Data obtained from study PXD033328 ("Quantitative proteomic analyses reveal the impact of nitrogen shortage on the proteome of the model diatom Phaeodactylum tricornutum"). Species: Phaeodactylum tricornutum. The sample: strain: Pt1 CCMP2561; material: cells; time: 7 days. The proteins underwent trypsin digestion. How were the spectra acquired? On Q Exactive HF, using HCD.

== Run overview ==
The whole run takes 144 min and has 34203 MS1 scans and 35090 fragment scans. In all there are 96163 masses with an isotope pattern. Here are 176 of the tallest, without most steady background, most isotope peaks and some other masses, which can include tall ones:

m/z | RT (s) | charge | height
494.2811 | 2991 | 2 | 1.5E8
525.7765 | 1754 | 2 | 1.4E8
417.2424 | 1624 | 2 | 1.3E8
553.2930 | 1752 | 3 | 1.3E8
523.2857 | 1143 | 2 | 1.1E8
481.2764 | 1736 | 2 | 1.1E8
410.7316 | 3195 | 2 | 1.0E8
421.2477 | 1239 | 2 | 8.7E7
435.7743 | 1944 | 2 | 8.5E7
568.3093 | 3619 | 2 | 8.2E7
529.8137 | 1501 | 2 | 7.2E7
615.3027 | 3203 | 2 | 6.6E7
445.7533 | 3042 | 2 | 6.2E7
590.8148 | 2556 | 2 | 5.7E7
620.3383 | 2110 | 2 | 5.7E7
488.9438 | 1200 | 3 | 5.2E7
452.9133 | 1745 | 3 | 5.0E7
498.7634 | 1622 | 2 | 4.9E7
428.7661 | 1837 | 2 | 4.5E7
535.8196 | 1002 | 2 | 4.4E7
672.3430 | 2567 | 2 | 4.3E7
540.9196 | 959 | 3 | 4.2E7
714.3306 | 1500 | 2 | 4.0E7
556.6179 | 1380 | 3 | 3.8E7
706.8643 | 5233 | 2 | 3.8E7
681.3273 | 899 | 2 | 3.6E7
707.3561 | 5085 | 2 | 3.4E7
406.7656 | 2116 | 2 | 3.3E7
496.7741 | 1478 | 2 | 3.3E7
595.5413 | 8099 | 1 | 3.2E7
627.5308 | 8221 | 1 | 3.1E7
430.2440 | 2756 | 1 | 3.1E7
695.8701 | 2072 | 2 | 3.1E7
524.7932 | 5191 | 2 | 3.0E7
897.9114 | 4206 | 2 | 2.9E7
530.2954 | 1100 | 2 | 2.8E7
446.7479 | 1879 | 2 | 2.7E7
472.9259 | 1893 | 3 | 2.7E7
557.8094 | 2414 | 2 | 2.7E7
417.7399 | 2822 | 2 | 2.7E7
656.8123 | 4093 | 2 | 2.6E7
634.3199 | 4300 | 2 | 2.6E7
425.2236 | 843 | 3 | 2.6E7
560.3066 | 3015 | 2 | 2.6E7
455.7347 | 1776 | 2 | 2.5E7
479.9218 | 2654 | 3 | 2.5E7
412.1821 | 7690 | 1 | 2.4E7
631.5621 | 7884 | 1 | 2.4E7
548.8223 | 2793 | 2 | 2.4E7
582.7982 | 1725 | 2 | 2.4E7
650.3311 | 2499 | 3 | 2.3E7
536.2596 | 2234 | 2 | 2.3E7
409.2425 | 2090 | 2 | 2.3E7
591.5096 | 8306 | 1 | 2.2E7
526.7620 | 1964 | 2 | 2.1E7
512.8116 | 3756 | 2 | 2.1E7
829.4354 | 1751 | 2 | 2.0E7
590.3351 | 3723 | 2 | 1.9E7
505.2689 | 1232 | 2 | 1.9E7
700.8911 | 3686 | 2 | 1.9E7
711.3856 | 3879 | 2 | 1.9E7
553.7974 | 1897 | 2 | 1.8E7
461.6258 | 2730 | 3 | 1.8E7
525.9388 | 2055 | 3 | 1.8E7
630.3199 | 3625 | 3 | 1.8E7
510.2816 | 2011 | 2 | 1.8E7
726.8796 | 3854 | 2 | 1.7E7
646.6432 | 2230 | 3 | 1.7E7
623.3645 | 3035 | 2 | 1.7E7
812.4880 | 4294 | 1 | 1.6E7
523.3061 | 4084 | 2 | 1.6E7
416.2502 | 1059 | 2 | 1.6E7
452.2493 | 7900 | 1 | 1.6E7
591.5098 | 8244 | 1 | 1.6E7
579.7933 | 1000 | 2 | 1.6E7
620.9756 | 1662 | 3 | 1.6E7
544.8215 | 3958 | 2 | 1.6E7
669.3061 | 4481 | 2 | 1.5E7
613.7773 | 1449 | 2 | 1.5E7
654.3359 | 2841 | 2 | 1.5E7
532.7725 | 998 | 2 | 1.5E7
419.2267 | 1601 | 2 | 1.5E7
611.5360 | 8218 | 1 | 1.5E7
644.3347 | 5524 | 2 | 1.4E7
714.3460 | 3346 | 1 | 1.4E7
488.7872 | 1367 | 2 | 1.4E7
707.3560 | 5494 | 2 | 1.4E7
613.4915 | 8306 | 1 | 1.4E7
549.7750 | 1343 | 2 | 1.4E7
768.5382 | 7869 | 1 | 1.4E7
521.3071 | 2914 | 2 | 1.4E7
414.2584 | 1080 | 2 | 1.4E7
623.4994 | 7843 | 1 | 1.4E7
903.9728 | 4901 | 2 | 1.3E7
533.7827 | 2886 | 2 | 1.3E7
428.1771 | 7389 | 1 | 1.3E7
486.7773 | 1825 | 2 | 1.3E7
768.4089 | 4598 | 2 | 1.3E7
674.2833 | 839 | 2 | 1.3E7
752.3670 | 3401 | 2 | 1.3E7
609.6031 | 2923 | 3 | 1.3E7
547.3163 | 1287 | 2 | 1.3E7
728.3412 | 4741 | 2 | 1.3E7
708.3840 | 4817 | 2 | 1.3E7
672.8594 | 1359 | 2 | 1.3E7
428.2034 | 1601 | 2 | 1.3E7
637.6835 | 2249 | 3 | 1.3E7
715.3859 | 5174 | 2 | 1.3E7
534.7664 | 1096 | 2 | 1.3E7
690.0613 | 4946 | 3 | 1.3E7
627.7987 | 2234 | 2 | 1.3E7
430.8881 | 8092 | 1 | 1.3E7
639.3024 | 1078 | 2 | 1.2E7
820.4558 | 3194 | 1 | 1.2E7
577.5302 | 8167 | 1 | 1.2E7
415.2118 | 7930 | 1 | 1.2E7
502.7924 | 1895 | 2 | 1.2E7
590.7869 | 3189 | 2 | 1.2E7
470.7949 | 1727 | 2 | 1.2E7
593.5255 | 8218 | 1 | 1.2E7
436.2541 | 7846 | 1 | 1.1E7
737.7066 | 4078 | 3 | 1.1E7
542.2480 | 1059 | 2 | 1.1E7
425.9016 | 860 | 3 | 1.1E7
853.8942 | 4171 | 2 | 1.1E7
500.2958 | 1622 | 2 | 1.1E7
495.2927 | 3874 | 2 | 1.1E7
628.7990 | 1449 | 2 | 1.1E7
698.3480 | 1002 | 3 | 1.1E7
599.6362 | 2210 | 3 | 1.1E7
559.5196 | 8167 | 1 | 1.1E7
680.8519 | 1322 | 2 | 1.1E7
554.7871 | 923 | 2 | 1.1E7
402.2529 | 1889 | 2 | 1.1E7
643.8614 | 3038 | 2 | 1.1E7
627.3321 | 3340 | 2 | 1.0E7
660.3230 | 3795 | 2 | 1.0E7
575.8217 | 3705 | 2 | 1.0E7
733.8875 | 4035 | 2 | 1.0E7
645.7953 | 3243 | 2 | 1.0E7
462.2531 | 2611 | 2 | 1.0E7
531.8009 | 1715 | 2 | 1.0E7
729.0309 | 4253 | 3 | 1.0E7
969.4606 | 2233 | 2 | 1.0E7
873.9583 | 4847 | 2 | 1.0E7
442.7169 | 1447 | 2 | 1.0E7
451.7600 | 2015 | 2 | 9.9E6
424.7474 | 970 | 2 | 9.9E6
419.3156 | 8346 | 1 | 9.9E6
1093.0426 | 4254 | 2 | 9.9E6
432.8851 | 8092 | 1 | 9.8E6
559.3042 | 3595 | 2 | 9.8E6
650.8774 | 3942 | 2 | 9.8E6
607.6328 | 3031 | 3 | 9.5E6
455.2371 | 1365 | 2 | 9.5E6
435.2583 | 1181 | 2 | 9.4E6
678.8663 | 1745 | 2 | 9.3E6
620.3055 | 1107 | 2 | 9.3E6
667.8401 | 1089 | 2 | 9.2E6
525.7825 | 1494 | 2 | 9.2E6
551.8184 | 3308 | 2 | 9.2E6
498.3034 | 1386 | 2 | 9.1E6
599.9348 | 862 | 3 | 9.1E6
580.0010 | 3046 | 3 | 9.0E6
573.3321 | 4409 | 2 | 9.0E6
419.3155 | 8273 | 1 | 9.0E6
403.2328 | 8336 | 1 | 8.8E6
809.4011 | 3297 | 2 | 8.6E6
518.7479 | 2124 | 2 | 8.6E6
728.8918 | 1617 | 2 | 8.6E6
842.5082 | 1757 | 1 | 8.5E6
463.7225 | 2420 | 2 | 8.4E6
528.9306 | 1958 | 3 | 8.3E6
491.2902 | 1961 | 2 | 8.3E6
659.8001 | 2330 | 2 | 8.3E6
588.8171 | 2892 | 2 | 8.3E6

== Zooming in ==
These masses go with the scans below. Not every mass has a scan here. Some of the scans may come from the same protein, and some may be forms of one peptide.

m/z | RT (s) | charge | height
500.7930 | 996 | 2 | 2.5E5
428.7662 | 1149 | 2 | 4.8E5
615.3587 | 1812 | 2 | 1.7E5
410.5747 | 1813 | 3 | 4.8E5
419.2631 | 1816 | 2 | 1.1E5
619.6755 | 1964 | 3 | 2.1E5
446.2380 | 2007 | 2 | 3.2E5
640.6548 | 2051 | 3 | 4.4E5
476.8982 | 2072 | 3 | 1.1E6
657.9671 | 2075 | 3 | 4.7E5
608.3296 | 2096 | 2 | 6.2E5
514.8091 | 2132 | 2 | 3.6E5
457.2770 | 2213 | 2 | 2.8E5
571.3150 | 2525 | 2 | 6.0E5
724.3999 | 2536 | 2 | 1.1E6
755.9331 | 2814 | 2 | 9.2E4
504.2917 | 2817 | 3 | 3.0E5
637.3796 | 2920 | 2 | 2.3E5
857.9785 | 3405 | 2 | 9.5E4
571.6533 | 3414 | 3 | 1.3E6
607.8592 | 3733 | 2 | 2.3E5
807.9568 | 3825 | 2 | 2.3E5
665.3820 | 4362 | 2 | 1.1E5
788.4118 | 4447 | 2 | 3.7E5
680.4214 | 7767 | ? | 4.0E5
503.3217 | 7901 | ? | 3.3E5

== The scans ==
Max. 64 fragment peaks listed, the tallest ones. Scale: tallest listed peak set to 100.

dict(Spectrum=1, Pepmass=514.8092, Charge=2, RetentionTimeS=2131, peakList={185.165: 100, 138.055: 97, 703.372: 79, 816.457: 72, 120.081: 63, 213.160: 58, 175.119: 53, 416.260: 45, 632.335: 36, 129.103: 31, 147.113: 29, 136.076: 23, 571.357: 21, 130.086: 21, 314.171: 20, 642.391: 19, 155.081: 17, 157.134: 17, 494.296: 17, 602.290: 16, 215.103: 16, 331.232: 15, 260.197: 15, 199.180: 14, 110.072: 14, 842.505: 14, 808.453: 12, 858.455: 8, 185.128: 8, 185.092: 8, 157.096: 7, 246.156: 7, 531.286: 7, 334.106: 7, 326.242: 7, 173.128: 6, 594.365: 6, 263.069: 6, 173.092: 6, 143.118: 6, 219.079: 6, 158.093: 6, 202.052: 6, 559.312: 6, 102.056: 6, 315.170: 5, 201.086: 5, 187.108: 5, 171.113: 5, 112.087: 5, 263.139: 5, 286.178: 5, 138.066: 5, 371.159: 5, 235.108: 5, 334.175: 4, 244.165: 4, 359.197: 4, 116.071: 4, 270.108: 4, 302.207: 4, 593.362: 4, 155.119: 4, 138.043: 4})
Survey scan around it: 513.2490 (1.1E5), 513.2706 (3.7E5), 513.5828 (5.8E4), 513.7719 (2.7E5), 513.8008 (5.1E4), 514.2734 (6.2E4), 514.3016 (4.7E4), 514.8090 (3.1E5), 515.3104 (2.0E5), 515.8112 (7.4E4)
Peptide call: VLIATDVAAR (99%)
Annotated peaks:
112.087	imm R-NH3
143.118	int. VA-CO
155.081	int. AT-H2O
157.134	int. IA-CO
158.093	y(1)-NH3
171.113	int. VA
173.092	int. AT
175.119	y(1)
185.128	int. IA
185.165	a(2)
187.108	int. DV-CO
213.160	b(2)
215.103	int. DV
246.156	y(2)
326.242	b(3)
416.260	y(4)
531.286	y(5)
632.335	y(6)
703.372	y(7)
816.457	y(8)

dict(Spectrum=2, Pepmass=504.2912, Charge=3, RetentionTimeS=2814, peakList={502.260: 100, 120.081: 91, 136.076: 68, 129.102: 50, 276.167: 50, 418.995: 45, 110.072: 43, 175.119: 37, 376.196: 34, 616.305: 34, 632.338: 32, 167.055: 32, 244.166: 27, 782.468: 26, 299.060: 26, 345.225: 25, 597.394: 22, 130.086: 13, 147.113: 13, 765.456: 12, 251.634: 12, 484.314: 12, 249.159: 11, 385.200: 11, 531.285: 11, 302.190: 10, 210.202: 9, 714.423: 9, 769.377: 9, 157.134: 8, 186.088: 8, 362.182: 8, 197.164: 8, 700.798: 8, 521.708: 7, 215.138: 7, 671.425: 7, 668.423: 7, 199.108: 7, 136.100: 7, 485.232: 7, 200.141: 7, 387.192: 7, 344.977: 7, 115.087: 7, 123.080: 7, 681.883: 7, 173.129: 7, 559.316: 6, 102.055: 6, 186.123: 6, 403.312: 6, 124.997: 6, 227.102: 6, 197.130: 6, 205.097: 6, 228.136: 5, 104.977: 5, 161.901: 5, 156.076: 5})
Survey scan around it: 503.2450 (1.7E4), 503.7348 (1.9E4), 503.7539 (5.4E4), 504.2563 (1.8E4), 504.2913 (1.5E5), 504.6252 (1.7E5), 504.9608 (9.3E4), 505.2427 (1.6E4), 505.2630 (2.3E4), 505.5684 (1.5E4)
Peptide call: KIIEIANINPETR (99%)
Annotated peaks:
102.055	imm E
175.119	y(1)
251.634	y(4)++
276.167	y(2)
387.192	y(3)-H2O
484.314	b(4)
485.232	y(4)-NH3
502.260	y(4)
597.394	b(5)
616.305	y(5)
668.423	b(6)
765.456	b(7)-NH3
782.468	b(7)

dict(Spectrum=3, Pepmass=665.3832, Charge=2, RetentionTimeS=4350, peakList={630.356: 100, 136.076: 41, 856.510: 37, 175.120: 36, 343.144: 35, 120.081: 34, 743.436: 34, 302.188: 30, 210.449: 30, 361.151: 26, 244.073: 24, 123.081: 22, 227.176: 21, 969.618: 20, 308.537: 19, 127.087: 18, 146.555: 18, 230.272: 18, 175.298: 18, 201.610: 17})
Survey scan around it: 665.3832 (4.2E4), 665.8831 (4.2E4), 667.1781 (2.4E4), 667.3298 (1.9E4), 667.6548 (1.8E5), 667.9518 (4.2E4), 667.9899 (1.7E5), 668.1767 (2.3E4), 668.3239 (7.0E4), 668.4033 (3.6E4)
Peptide call: C[+57.0215]TVLLLPSGTIR (90%)
Annotated peaks:
175.120	y(1)
227.176	int. LL
244.073	b(2)-H2O
343.144	b(3)-H2O
361.151	b(3)
630.356	y(6)
743.436	y(7)
856.510	y(8)
969.618	y(9)

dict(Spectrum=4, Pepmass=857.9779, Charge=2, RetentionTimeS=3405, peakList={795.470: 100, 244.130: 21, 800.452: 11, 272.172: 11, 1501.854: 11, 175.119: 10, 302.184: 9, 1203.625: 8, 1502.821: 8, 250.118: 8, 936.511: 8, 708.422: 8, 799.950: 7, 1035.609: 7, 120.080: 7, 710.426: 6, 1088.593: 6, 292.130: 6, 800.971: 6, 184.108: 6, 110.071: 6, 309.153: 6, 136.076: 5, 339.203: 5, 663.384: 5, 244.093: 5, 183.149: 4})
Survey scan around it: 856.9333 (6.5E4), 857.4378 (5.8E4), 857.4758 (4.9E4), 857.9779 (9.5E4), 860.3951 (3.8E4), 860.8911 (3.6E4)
Peptide call: NPPIQQVIDTHVVPR picked at isotope +2 (99%)
Annotated peaks:
110.071	imm H
175.119	y(1)
184.108	a(2)
272.172	y(2)
292.130	b(3)-NH3
309.153	b(3)
339.203	int. PIQ
663.384	int. PPIQQV
708.422	y(6)
799.950	y(14)++
800.452	y(14)++ isotope
936.511	y(8)
1035.609	y(9)
1088.593	b(10)-H2O
1501.854	y(13)

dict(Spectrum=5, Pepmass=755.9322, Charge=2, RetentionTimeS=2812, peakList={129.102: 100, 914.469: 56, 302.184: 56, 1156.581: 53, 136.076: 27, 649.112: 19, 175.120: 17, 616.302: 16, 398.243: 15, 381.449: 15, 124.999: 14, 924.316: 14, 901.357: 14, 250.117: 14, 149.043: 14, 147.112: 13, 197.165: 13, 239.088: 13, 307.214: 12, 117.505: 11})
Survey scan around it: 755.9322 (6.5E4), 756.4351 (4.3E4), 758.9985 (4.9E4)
Peptide call: KIIEIANINPETR (90%)
Annotated peaks:
175.120	y(1)
616.302	y(5)
914.469	y(8)
1156.581	y(10)

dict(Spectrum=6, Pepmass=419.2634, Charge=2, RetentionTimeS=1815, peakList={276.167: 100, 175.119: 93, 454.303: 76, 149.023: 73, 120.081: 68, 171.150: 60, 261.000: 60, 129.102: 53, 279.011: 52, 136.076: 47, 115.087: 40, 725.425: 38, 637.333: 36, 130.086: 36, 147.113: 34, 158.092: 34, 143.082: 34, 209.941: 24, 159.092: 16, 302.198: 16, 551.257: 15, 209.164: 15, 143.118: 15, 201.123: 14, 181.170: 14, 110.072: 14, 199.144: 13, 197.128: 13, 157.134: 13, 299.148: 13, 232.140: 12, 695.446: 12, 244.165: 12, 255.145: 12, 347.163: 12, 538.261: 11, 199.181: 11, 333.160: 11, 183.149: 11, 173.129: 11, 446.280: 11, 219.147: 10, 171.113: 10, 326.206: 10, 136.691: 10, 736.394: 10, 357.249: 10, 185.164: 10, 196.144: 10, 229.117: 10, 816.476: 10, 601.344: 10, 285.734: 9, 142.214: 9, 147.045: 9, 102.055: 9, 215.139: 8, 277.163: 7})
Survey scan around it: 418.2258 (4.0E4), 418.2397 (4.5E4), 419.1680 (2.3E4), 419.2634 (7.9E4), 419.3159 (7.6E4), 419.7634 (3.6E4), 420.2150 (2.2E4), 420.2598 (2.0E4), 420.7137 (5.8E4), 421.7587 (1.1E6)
Peptide call: AAAGLPPLK (95%)
Annotated peaks:
115.087	a(2)
129.102	y(1)-H2O
130.086	y(1)-NH3
143.082	b(2)
147.113	y(1)
357.249	y(3)
454.303	y(4)
695.446	y(7)

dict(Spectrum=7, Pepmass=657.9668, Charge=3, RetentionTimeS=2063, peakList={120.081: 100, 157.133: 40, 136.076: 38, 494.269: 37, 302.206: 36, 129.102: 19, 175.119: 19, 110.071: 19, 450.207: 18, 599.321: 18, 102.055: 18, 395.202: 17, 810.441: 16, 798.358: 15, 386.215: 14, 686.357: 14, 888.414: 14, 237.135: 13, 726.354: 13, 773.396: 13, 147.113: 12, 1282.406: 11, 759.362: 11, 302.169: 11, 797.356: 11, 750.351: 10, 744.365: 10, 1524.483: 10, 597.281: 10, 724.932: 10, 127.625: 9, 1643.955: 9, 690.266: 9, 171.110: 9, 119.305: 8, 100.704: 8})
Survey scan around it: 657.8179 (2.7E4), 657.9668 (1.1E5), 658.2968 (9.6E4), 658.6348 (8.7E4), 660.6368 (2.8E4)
Peptide call: ASVHVYSFEDSSNVQM[+15.9949]R (90%)
Annotated peaks:
102.055	imm E
110.071	imm H
120.081	imm F
136.076	imm Y
175.119	y(1)
237.135	int. VH
386.215	y(3)-CH4SO
395.202	b(4)
450.207	y(3)
494.269	b(5)
599.321	y(5)-CH4SO
686.357	y(6)-CH4SO
726.354	b(7)-H2O
744.365	b(7)
750.351	y(6)
888.414	y(8)-CH4SO

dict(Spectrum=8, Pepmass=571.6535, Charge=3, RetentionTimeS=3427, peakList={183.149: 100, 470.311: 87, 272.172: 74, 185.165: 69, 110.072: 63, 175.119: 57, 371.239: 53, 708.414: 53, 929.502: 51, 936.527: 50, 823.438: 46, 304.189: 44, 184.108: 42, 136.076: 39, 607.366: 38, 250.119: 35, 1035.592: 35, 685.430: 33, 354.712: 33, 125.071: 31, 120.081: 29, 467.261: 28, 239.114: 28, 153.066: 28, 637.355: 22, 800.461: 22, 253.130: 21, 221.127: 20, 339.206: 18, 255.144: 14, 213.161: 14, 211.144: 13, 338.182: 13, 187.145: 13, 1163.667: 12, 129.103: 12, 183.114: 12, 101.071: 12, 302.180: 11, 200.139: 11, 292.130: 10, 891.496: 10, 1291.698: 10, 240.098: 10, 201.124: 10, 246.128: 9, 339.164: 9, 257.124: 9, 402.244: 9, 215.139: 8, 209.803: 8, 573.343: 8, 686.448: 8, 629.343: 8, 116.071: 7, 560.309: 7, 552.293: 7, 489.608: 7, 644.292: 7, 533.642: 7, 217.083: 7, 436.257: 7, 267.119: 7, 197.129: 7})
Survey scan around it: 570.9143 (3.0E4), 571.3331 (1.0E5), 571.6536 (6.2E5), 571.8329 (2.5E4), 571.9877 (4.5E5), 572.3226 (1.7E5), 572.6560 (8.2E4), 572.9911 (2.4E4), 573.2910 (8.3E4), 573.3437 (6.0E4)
Peptide call: NPPIQQVIDTHVVPR (99%)
Annotated peaks:
101.071	imm Q
110.072	imm H
175.119	y(1)
183.149	int. PI-CO
184.108	a(2)
185.165	int. VI-CO
197.129	int. VP
211.144	int. PI
213.161	int. VI
217.083	int. DT
239.114	int. TH
255.144	y(2)-NH3
257.124	int. QQ
272.172	y(2)
292.130	b(3)-NH3
304.189	y(5)++
338.182	int. THV
354.712	y(6)++
371.239	y(3)
436.257	int. PPIQ
467.261	int. PIQQ
470.311	y(4)
533.642	y(14)+++
607.366	y(5)
637.355	y(11)-H2O++
708.414	y(6)
823.438	y(7)
936.527	y(8)
1035.592	y(9)
1163.667	y(10)
1291.698	y(11)

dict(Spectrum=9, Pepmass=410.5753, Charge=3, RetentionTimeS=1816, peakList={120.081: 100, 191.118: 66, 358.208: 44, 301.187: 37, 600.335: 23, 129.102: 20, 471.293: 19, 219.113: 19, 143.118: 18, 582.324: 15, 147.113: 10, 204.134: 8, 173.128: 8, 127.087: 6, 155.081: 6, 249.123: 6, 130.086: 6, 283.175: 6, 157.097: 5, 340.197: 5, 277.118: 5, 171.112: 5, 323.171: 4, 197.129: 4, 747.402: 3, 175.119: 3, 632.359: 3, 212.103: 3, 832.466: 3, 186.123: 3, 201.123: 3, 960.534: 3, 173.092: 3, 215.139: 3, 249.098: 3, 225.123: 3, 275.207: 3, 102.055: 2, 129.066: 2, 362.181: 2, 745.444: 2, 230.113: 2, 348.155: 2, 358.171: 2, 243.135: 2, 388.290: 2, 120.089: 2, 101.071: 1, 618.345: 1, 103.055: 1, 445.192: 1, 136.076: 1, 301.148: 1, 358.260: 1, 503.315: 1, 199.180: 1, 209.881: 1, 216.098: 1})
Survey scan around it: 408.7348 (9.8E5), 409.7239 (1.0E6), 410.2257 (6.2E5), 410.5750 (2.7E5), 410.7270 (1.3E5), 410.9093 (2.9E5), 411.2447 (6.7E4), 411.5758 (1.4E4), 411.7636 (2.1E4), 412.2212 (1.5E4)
Peptide call: AVVGASLEDIKK (90%)
Annotated peaks:
102.055	imm E
129.102	y(1)-H2O
130.086	y(1)-NH3
143.118	a(2)
147.113	y(1)
171.112	b(2)
275.207	y(2)
388.290	y(3)
503.315	y(4)
632.359	y(5)
745.444	y(6)
832.466	y(7)
960.534	y(9)
Probably co-isolated: AFELGPGK [z=2] - y(2) 204.134, b(2) 219.113, y(3) 301.187, b(3) 348.155, y(4) 358.208, y(5) 471.293, y(6) 600.335, y(7) 747.402

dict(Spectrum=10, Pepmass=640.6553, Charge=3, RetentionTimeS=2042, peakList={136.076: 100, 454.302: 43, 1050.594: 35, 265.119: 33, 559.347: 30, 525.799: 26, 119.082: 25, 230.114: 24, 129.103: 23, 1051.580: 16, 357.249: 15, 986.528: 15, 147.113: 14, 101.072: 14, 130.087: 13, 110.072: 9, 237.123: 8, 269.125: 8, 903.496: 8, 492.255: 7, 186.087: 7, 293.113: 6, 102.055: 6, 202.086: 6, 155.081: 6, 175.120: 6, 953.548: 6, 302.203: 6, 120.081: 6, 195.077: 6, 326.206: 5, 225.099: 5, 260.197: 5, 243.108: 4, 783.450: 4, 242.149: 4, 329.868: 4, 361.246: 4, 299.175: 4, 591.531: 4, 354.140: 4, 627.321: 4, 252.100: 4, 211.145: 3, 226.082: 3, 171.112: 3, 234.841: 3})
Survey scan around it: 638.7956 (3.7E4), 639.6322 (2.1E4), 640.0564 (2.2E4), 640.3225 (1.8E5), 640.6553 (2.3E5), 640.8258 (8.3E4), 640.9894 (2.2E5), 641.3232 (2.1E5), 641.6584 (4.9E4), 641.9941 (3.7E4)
Peptide call: YEQNATYPGLSHPTTLK (99%)
Annotated peaks:
101.072	imm Q
102.055	imm E
110.072	imm H
129.103	y(1)-H2O
130.087	y(1)-NH3
136.076	imm Y
147.113	y(1)
155.081	int. PG
171.112	int. GL
186.087	int. NA
225.099	int. SH
243.108	int. QN
260.197	y(2)
265.119	a(2)
293.113	b(2)
361.246	y(3)
492.255	int. PGLSH
525.799	y(10)++
559.347	y(5)
783.450	y(7)
953.548	y(9)
1050.594	y(10)

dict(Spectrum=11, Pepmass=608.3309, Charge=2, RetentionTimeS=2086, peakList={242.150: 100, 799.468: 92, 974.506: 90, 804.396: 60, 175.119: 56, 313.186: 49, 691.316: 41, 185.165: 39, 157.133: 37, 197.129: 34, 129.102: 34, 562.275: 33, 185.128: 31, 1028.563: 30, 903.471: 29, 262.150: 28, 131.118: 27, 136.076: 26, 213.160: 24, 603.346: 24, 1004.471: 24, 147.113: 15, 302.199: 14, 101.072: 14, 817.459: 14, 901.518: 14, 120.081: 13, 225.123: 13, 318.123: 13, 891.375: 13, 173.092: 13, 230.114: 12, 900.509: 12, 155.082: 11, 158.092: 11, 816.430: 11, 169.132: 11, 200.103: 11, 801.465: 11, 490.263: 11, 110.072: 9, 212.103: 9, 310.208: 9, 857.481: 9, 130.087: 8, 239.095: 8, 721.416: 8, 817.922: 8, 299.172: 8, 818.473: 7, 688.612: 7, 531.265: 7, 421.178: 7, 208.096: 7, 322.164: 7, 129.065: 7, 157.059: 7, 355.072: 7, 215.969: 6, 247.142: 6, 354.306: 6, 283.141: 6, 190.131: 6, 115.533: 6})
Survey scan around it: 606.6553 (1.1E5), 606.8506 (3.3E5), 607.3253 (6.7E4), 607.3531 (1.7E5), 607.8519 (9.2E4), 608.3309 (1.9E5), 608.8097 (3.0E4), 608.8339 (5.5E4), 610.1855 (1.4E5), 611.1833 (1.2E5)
Peptide call: IQAVIEAGVC[+57.0215]R (99%)
Annotated peaks:
101.072	imm Q
158.092	y(1)-NH3
175.119	y(1)
225.123	b(2)-NH3
242.150	b(2)
299.172	int. QAV
313.186	b(3)
318.123	y(2)-NH3
562.275	y(5)
691.316	y(6)
804.396	y(7)
903.471	y(8)
974.506	y(9)
Probably co-isolated: LAGATPVIVESR [z=2] - b(2) 185.128, y(2) 262.150, y(4) 490.263, y(5) 603.346, y(7) 799.468, y(8) 900.509

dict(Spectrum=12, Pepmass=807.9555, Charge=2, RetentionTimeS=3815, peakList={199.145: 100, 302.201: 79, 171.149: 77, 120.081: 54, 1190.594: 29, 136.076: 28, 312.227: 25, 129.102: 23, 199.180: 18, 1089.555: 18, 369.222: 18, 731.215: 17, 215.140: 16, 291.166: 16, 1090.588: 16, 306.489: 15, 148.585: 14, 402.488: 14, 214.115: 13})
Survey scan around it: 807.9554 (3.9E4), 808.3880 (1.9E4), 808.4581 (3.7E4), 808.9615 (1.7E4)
Peptide call: VVLITGGNTGLGLESGK (90%)
Annotated peaks:
129.102	y(1)-H2O
171.149	a(2)
199.145	b(2)
215.140	int. IT
291.166	y(3)
312.227	b(3)
1089.555	y(12)
1190.594	y(13)

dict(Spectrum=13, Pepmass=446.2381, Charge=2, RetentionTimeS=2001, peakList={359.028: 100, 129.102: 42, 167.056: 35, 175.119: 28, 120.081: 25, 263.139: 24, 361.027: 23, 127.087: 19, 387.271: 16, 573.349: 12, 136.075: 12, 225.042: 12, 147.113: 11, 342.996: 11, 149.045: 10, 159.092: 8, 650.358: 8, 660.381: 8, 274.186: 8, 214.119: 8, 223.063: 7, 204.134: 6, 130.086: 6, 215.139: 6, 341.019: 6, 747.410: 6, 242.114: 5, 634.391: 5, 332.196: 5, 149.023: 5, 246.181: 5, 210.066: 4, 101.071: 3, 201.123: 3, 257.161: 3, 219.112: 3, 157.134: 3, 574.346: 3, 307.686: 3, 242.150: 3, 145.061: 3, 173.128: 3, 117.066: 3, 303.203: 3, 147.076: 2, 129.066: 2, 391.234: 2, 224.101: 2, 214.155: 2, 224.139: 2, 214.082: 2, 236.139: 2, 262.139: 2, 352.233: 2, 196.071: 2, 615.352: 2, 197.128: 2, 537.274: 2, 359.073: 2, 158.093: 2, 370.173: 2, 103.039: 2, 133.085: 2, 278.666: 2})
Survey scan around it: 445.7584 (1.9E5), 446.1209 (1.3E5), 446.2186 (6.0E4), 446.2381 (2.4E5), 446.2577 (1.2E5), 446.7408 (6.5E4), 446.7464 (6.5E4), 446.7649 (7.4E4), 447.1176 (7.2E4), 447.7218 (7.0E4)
Peptide call: SSGSWVLR (80%) or SGSSWVLR (5%)
Two adjacent residues could be the other way round.
Annotated peaks, taking the likeliest candidate:
147.076	a(2)
158.093	y(1)-NH3
159.092	imm W
175.119	y(1)
214.082	b(3)-H2O
278.666	y(4)-NH3++
387.271	y(3)
573.349	y(4)
660.381	y(5)

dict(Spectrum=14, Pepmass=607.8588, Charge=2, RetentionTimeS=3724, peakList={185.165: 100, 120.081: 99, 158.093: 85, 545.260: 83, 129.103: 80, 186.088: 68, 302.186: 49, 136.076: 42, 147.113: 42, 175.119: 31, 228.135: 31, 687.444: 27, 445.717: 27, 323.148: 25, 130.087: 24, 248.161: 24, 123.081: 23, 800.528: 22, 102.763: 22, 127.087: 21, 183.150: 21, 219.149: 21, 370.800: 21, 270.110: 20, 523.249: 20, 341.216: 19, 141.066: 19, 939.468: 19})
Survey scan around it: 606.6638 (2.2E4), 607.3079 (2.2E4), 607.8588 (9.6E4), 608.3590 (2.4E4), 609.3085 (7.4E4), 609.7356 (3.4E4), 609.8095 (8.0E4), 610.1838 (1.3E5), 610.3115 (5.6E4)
Peptide call: NATQLVQVLTK (99%)
Annotated peaks:
129.103	y(1)-H2O
130.087	y(1)-NH3
147.113	y(1)
158.093	a(2)
186.088	b(2)
248.161	y(2)
270.110	b(3)-NH3
687.444	y(6)
800.528	y(7)

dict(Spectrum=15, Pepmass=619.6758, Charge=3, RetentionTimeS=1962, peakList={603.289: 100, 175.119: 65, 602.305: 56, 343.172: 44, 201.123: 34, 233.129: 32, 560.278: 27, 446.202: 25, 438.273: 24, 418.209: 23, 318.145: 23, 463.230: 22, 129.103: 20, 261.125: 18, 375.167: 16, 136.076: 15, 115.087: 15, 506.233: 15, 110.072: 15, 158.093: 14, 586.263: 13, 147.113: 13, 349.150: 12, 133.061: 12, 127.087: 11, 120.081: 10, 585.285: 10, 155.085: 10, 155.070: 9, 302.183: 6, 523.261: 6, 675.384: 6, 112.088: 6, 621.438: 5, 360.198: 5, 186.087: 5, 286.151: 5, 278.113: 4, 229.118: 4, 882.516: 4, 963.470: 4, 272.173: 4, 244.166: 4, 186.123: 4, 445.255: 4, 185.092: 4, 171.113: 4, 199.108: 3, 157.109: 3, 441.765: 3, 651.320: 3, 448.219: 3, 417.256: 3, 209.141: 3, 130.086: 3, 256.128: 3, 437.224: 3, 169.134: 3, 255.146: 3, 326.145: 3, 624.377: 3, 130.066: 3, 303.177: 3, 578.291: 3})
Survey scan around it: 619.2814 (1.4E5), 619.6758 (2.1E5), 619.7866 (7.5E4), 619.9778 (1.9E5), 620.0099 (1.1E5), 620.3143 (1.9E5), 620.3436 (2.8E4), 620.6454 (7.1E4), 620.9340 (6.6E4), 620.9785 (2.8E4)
Peptide call: TPTATTVTTTPPHIPPPK (90%)
Annotated peaks:
110.072	imm H
129.103	y(1)-H2O
130.086	y(1)-NH3
147.113	y(1)
171.113	y(3)++
199.108	b(2)
244.166	y(2)
438.273	y(4)
441.765	y(8)++
882.516	y(8)

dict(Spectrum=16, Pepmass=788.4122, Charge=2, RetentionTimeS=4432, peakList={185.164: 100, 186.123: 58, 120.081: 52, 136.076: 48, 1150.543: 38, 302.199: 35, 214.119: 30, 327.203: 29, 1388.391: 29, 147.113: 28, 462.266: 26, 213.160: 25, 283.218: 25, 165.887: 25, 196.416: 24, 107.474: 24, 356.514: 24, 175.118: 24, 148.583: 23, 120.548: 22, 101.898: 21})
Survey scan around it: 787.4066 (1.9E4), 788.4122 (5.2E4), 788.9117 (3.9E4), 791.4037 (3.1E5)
Peptide call: IVNVSSEAWQFAPK (90%)
Annotated peaks:
120.081	imm F
147.113	y(1)
185.164	a(2)
186.123	int. VN-CO
213.160	b(2)
214.119	int. VN
327.203	b(3)
462.266	y(4)
1150.543	y(10)

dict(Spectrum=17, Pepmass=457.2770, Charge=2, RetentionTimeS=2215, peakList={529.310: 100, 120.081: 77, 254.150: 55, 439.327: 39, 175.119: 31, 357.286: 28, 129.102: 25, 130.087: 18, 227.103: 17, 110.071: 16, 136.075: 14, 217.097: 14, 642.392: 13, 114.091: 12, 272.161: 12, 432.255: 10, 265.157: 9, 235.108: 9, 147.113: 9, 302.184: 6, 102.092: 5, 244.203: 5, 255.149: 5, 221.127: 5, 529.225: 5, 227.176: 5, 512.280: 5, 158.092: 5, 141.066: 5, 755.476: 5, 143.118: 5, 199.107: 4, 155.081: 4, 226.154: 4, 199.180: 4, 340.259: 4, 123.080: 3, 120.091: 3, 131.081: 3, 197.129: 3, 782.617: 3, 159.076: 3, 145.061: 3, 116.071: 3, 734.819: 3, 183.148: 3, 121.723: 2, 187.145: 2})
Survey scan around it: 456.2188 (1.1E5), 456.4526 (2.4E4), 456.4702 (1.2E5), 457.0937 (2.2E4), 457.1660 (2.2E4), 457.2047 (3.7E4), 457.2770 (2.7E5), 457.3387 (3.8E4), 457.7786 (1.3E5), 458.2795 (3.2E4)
Peptide call: GTILPGVTR (99%)
Annotated peaks:
131.081	a(2)
141.066	b(2)-H2O
155.081	int. PG
158.092	y(1)-NH3
159.076	b(2)
175.119	y(1)
199.180	int. IL-CO
227.176	int. IL
254.150	b(3)-H2O
265.157	y(5)++
272.161	b(3)
432.255	y(4)
512.280	y(5)-NH3
529.310	y(5)
642.392	y(6)
755.476	y(7)

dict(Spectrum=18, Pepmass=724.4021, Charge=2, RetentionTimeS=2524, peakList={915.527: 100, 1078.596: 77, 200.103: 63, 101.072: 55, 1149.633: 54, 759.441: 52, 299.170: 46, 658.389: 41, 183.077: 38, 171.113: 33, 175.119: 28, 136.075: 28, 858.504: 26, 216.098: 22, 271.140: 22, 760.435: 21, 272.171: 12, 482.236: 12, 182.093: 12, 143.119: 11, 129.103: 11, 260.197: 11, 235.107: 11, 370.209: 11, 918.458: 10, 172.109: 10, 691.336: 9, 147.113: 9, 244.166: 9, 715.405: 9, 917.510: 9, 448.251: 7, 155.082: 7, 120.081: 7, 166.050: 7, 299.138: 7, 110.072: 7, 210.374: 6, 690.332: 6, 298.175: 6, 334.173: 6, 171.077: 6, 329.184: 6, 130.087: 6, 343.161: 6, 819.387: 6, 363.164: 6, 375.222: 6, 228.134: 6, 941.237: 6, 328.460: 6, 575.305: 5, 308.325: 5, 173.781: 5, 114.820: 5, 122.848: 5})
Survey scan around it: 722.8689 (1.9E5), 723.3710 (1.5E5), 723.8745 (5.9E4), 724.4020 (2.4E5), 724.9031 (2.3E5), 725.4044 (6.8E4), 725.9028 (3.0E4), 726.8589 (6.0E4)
Peptide call: VAQAYGVTPISSVR (99%)
Annotated peaks:
101.072	imm Q
136.075	imm Y
143.119	a(2)
171.113	b(2)
172.109	int. AQ-CO
175.119	y(1)
200.103	int. AQ
235.107	int. AY
271.140	int. AQA
298.175	int. VTP
299.170	b(3)
363.164	int. QAY
370.209	b(4)
448.251	y(4)
658.389	y(6)
759.441	y(7)
858.504	y(8)
915.527	y(9)
1078.596	y(10)
1149.633	y(11)

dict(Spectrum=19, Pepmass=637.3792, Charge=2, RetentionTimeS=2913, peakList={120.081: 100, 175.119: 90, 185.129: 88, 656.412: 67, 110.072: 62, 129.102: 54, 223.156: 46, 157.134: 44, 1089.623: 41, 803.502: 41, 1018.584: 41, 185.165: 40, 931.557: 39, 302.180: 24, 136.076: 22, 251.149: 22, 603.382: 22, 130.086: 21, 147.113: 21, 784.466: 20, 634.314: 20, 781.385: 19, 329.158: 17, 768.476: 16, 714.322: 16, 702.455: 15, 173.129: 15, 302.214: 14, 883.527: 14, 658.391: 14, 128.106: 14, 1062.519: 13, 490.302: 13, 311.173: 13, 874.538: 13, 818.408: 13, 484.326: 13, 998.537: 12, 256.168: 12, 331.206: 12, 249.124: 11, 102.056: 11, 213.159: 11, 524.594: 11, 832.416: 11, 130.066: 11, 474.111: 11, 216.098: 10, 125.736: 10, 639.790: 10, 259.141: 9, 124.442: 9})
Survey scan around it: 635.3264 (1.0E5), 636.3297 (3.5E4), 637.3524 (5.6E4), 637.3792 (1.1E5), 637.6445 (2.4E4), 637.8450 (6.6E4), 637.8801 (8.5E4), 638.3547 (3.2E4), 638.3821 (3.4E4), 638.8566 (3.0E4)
Peptide call: LAASGATVILTTR (99%)
Annotated peaks:
157.134	a(2)
175.119	y(1)
185.129	b(2)
216.098	int. ASG
256.168	b(3)
259.141	y(2)-NH3
490.302	y(4)
603.382	y(5)
702.455	y(6)
784.466	b(9)
803.502	y(7)
874.538	y(8)
931.557	y(9)
1018.584	y(10)
1089.623	y(11)

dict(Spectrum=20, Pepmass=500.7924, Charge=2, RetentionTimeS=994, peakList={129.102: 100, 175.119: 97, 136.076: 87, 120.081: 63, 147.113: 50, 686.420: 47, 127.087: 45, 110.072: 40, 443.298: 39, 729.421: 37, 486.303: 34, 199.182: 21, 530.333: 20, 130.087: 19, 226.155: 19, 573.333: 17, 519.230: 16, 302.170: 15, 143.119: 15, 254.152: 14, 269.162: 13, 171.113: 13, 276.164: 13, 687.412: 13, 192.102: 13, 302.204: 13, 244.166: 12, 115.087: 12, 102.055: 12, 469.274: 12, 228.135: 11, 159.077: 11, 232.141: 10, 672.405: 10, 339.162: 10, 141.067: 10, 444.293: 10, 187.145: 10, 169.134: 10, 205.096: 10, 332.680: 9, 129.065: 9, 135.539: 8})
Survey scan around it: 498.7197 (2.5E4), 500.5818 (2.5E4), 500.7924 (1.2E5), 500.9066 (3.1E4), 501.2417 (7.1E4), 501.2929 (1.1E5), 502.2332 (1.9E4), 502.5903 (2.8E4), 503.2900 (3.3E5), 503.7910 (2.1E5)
Peptide call: VASGLSTLPR (85%)
Annotated peaks:
143.119	a(2)
171.113	b(2)
175.119	y(1)
302.170	int. LST
469.274	y(4)-NH3
486.303	y(4)
573.333	y(5)
686.420	y(6)
729.421	b(8)

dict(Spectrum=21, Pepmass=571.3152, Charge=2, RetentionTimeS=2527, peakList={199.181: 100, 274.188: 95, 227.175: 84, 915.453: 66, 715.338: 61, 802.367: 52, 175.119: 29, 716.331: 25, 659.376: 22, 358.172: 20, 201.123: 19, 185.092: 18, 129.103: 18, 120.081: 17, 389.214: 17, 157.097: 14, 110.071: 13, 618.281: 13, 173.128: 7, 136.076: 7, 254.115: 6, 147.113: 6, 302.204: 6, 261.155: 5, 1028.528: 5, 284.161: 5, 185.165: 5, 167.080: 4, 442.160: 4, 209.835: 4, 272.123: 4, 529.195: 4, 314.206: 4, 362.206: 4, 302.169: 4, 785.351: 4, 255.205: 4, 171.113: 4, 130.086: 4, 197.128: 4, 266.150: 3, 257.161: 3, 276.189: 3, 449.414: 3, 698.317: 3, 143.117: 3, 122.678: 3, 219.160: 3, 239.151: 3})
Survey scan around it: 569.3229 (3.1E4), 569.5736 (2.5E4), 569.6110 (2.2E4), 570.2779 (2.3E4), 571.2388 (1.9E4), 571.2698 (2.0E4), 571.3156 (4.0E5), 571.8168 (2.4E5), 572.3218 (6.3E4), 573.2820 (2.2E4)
Peptide call: LLLSPNDDVR (99%)
Annotated peaks:
157.097	int. SP-CO
167.080	int. SP-H2O
173.128	int. LS-CO
175.119	y(1)
185.092	int. SP
199.181	a(2)
201.123	int. LS
227.175	b(2)
257.161	y(2)-NH3
274.188	y(2)
314.206	int. LLS
358.172	y(6)++
389.214	y(3)
442.160	int. PNDD
618.281	y(5)
715.338	y(6)
802.367	y(7)
915.453	y(8)
1028.528	y(9)

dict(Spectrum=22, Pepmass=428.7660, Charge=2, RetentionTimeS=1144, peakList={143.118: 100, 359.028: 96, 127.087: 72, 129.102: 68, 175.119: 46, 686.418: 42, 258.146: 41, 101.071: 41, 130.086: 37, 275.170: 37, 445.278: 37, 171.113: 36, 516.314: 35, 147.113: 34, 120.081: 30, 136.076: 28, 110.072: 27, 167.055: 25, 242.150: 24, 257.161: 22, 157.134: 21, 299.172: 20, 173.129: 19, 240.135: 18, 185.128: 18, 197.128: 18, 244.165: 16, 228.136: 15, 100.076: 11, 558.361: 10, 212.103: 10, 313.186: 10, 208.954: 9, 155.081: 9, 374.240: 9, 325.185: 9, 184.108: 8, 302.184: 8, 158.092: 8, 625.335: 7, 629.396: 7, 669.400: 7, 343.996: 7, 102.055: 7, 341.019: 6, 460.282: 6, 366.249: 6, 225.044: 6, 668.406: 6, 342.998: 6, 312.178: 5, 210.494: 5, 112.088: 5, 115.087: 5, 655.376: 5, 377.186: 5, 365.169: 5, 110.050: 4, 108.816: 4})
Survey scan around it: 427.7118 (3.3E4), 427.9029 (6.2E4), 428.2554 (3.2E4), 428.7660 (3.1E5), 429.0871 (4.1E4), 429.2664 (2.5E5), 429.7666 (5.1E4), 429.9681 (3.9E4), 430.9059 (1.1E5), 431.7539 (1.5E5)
Peptide call: AVQLAVQK (99%)
Annotated peaks:
101.071	imm Q
129.102	y(1)-H2O
130.086	y(1)-NH3
143.118	a(2)
147.113	y(1)
171.113	b(2)
257.161	y(2)-H2O
258.146	y(2)-NH3
275.170	y(2)
299.172	b(3)
313.186	int. QLA
374.240	y(3)
445.278	y(4)
558.361	y(5)
669.400	y(6)-NH3
686.418	y(6)

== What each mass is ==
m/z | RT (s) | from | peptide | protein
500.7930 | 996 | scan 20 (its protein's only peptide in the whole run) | VASGLSTLPR | MMS19 nucleotide excision repair protein (A0A8J9T4C4) (rests on one peptide)
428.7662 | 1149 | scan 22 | AVQLAVQK | Branched-chain-amino-acid aminotransferase (A0A8J9TU29)
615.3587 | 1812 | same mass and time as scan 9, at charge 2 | AVVGASLEDIKK | Large ribosomal subunit protein eL24-related N-terminal domain-containing protein (B7FUP5)
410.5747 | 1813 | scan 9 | AVVGASLEDIKK | Large ribosomal subunit protein eL24-related N-terminal domain-containing protein (B7FUP5)
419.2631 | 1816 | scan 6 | AAAGLPPLK | Transcription initiation factor TFIID subunit 12 domain-containing protein (A0A8J9TN06)
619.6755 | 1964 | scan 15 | TPTATTVTTTPPHIPPPK | Transcription initiation factor TFIID subunit 12 domain-containing protein (A0A8J9TN06)
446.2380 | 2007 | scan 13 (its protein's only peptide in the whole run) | SSGSWVLR (uncertain) | Uncharacterized protein (A0A8J9X952), if the peptide is right (rests on one peptide)
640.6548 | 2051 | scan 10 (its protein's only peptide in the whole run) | YEQNATYPGLSHPTTLK | Uncharacterized protein (B7FSU7) (rests on one peptide)
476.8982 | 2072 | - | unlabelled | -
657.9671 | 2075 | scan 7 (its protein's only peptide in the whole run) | ASVHVYSFEDSSNVQM[+15.9949]R | F-actin-capping protein subunit alpha (A0A8J9SSG8) (rests on one peptide)
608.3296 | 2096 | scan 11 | IQAVIEAGVC[+57.0215]R | Importin subunit alpha (B7G5I4)
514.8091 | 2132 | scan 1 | VLIATDVAAR | RNA helicase (B7S475)
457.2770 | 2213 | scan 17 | GTILPGVTR | Branched-chain-amino-acid aminotransferase (A0A8J9TU29)
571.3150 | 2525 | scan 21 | LLLSPNDDVR | Importin subunit alpha (B7G5I4)
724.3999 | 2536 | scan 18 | VAQAYGVTPISSVR | Peptidase M24 domain-containing protein (A0A8J9S3K0)
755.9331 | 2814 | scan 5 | KIIEIANINPETR | rps13
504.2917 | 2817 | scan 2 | KIIEIANINPETR | rps13
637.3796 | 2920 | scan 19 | LAASGATVILTTR | Uncharacterized protein (B5Y4W1)
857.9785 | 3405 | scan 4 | NPPIQQVIDTHVVPR picked at isotope +2 | Importin subunit alpha (B7G5I4)
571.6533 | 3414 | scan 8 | NPPIQQVIDTHVVPR | Importin subunit alpha (B7G5I4)
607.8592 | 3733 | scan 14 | NATQLVQVLTK | RNA helicase (B7S475)
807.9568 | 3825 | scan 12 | VVLITGGNTGLGLESGK | Uncharacterized protein (B5Y4W1)
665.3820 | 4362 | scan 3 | C[+57.0215]TVLLLPSGTIR | Peptidase M24 domain-containing protein (A0A8J9S3K0)
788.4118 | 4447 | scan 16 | IVNVSSEAWQFAPK | Uncharacterized protein (B5Y4W1)
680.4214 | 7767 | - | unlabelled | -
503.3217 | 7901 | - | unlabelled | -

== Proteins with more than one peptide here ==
- Scans 1 and 14: 2 peptides of RNA helicase (PHATRDRAFT_bd920, B7S475). These scans cover residues 438-447 and 499-509 of its 575 residues.
- Scans 3 and 18: 2 peptides of Peptidase M24 domain-containing protein (PTTT1_LOCUS14708, A0A8J9S3K0). These scans cover residues 80-93 and 231-242 of its 291 residues.
- Scans 4, 8, 11 and 21: 3 peptides of Importin subunit alpha (PHATRDRAFT_29174, B7G5I4). These scans cover residues 119-133, 180-189 and 291-301 of its 544 residues.
- Scans 6 and 15: 2 peptides of Transcription initiation factor TFIID subunit 12 domain-containing protein (PTTT1_LOCUS25130, A0A8J9TN06). These scans cover residues 171-197 of its 450 residues.
- Scans 12, 16 and 19: 3 peptides of Uncharacterized protein (PHATR_10567, B5Y4W1). These scans cover residues 4-20, 22-34 and 140-153 of its 284 residues.
- Scans 17 and 22: 2 peptides of Branched-chain-amino-acid aminotransferase (PTTT1_LOCUS39446, A0A8J9TU29). These scans cover residues 122-129 and 273-281 of its 284 residues.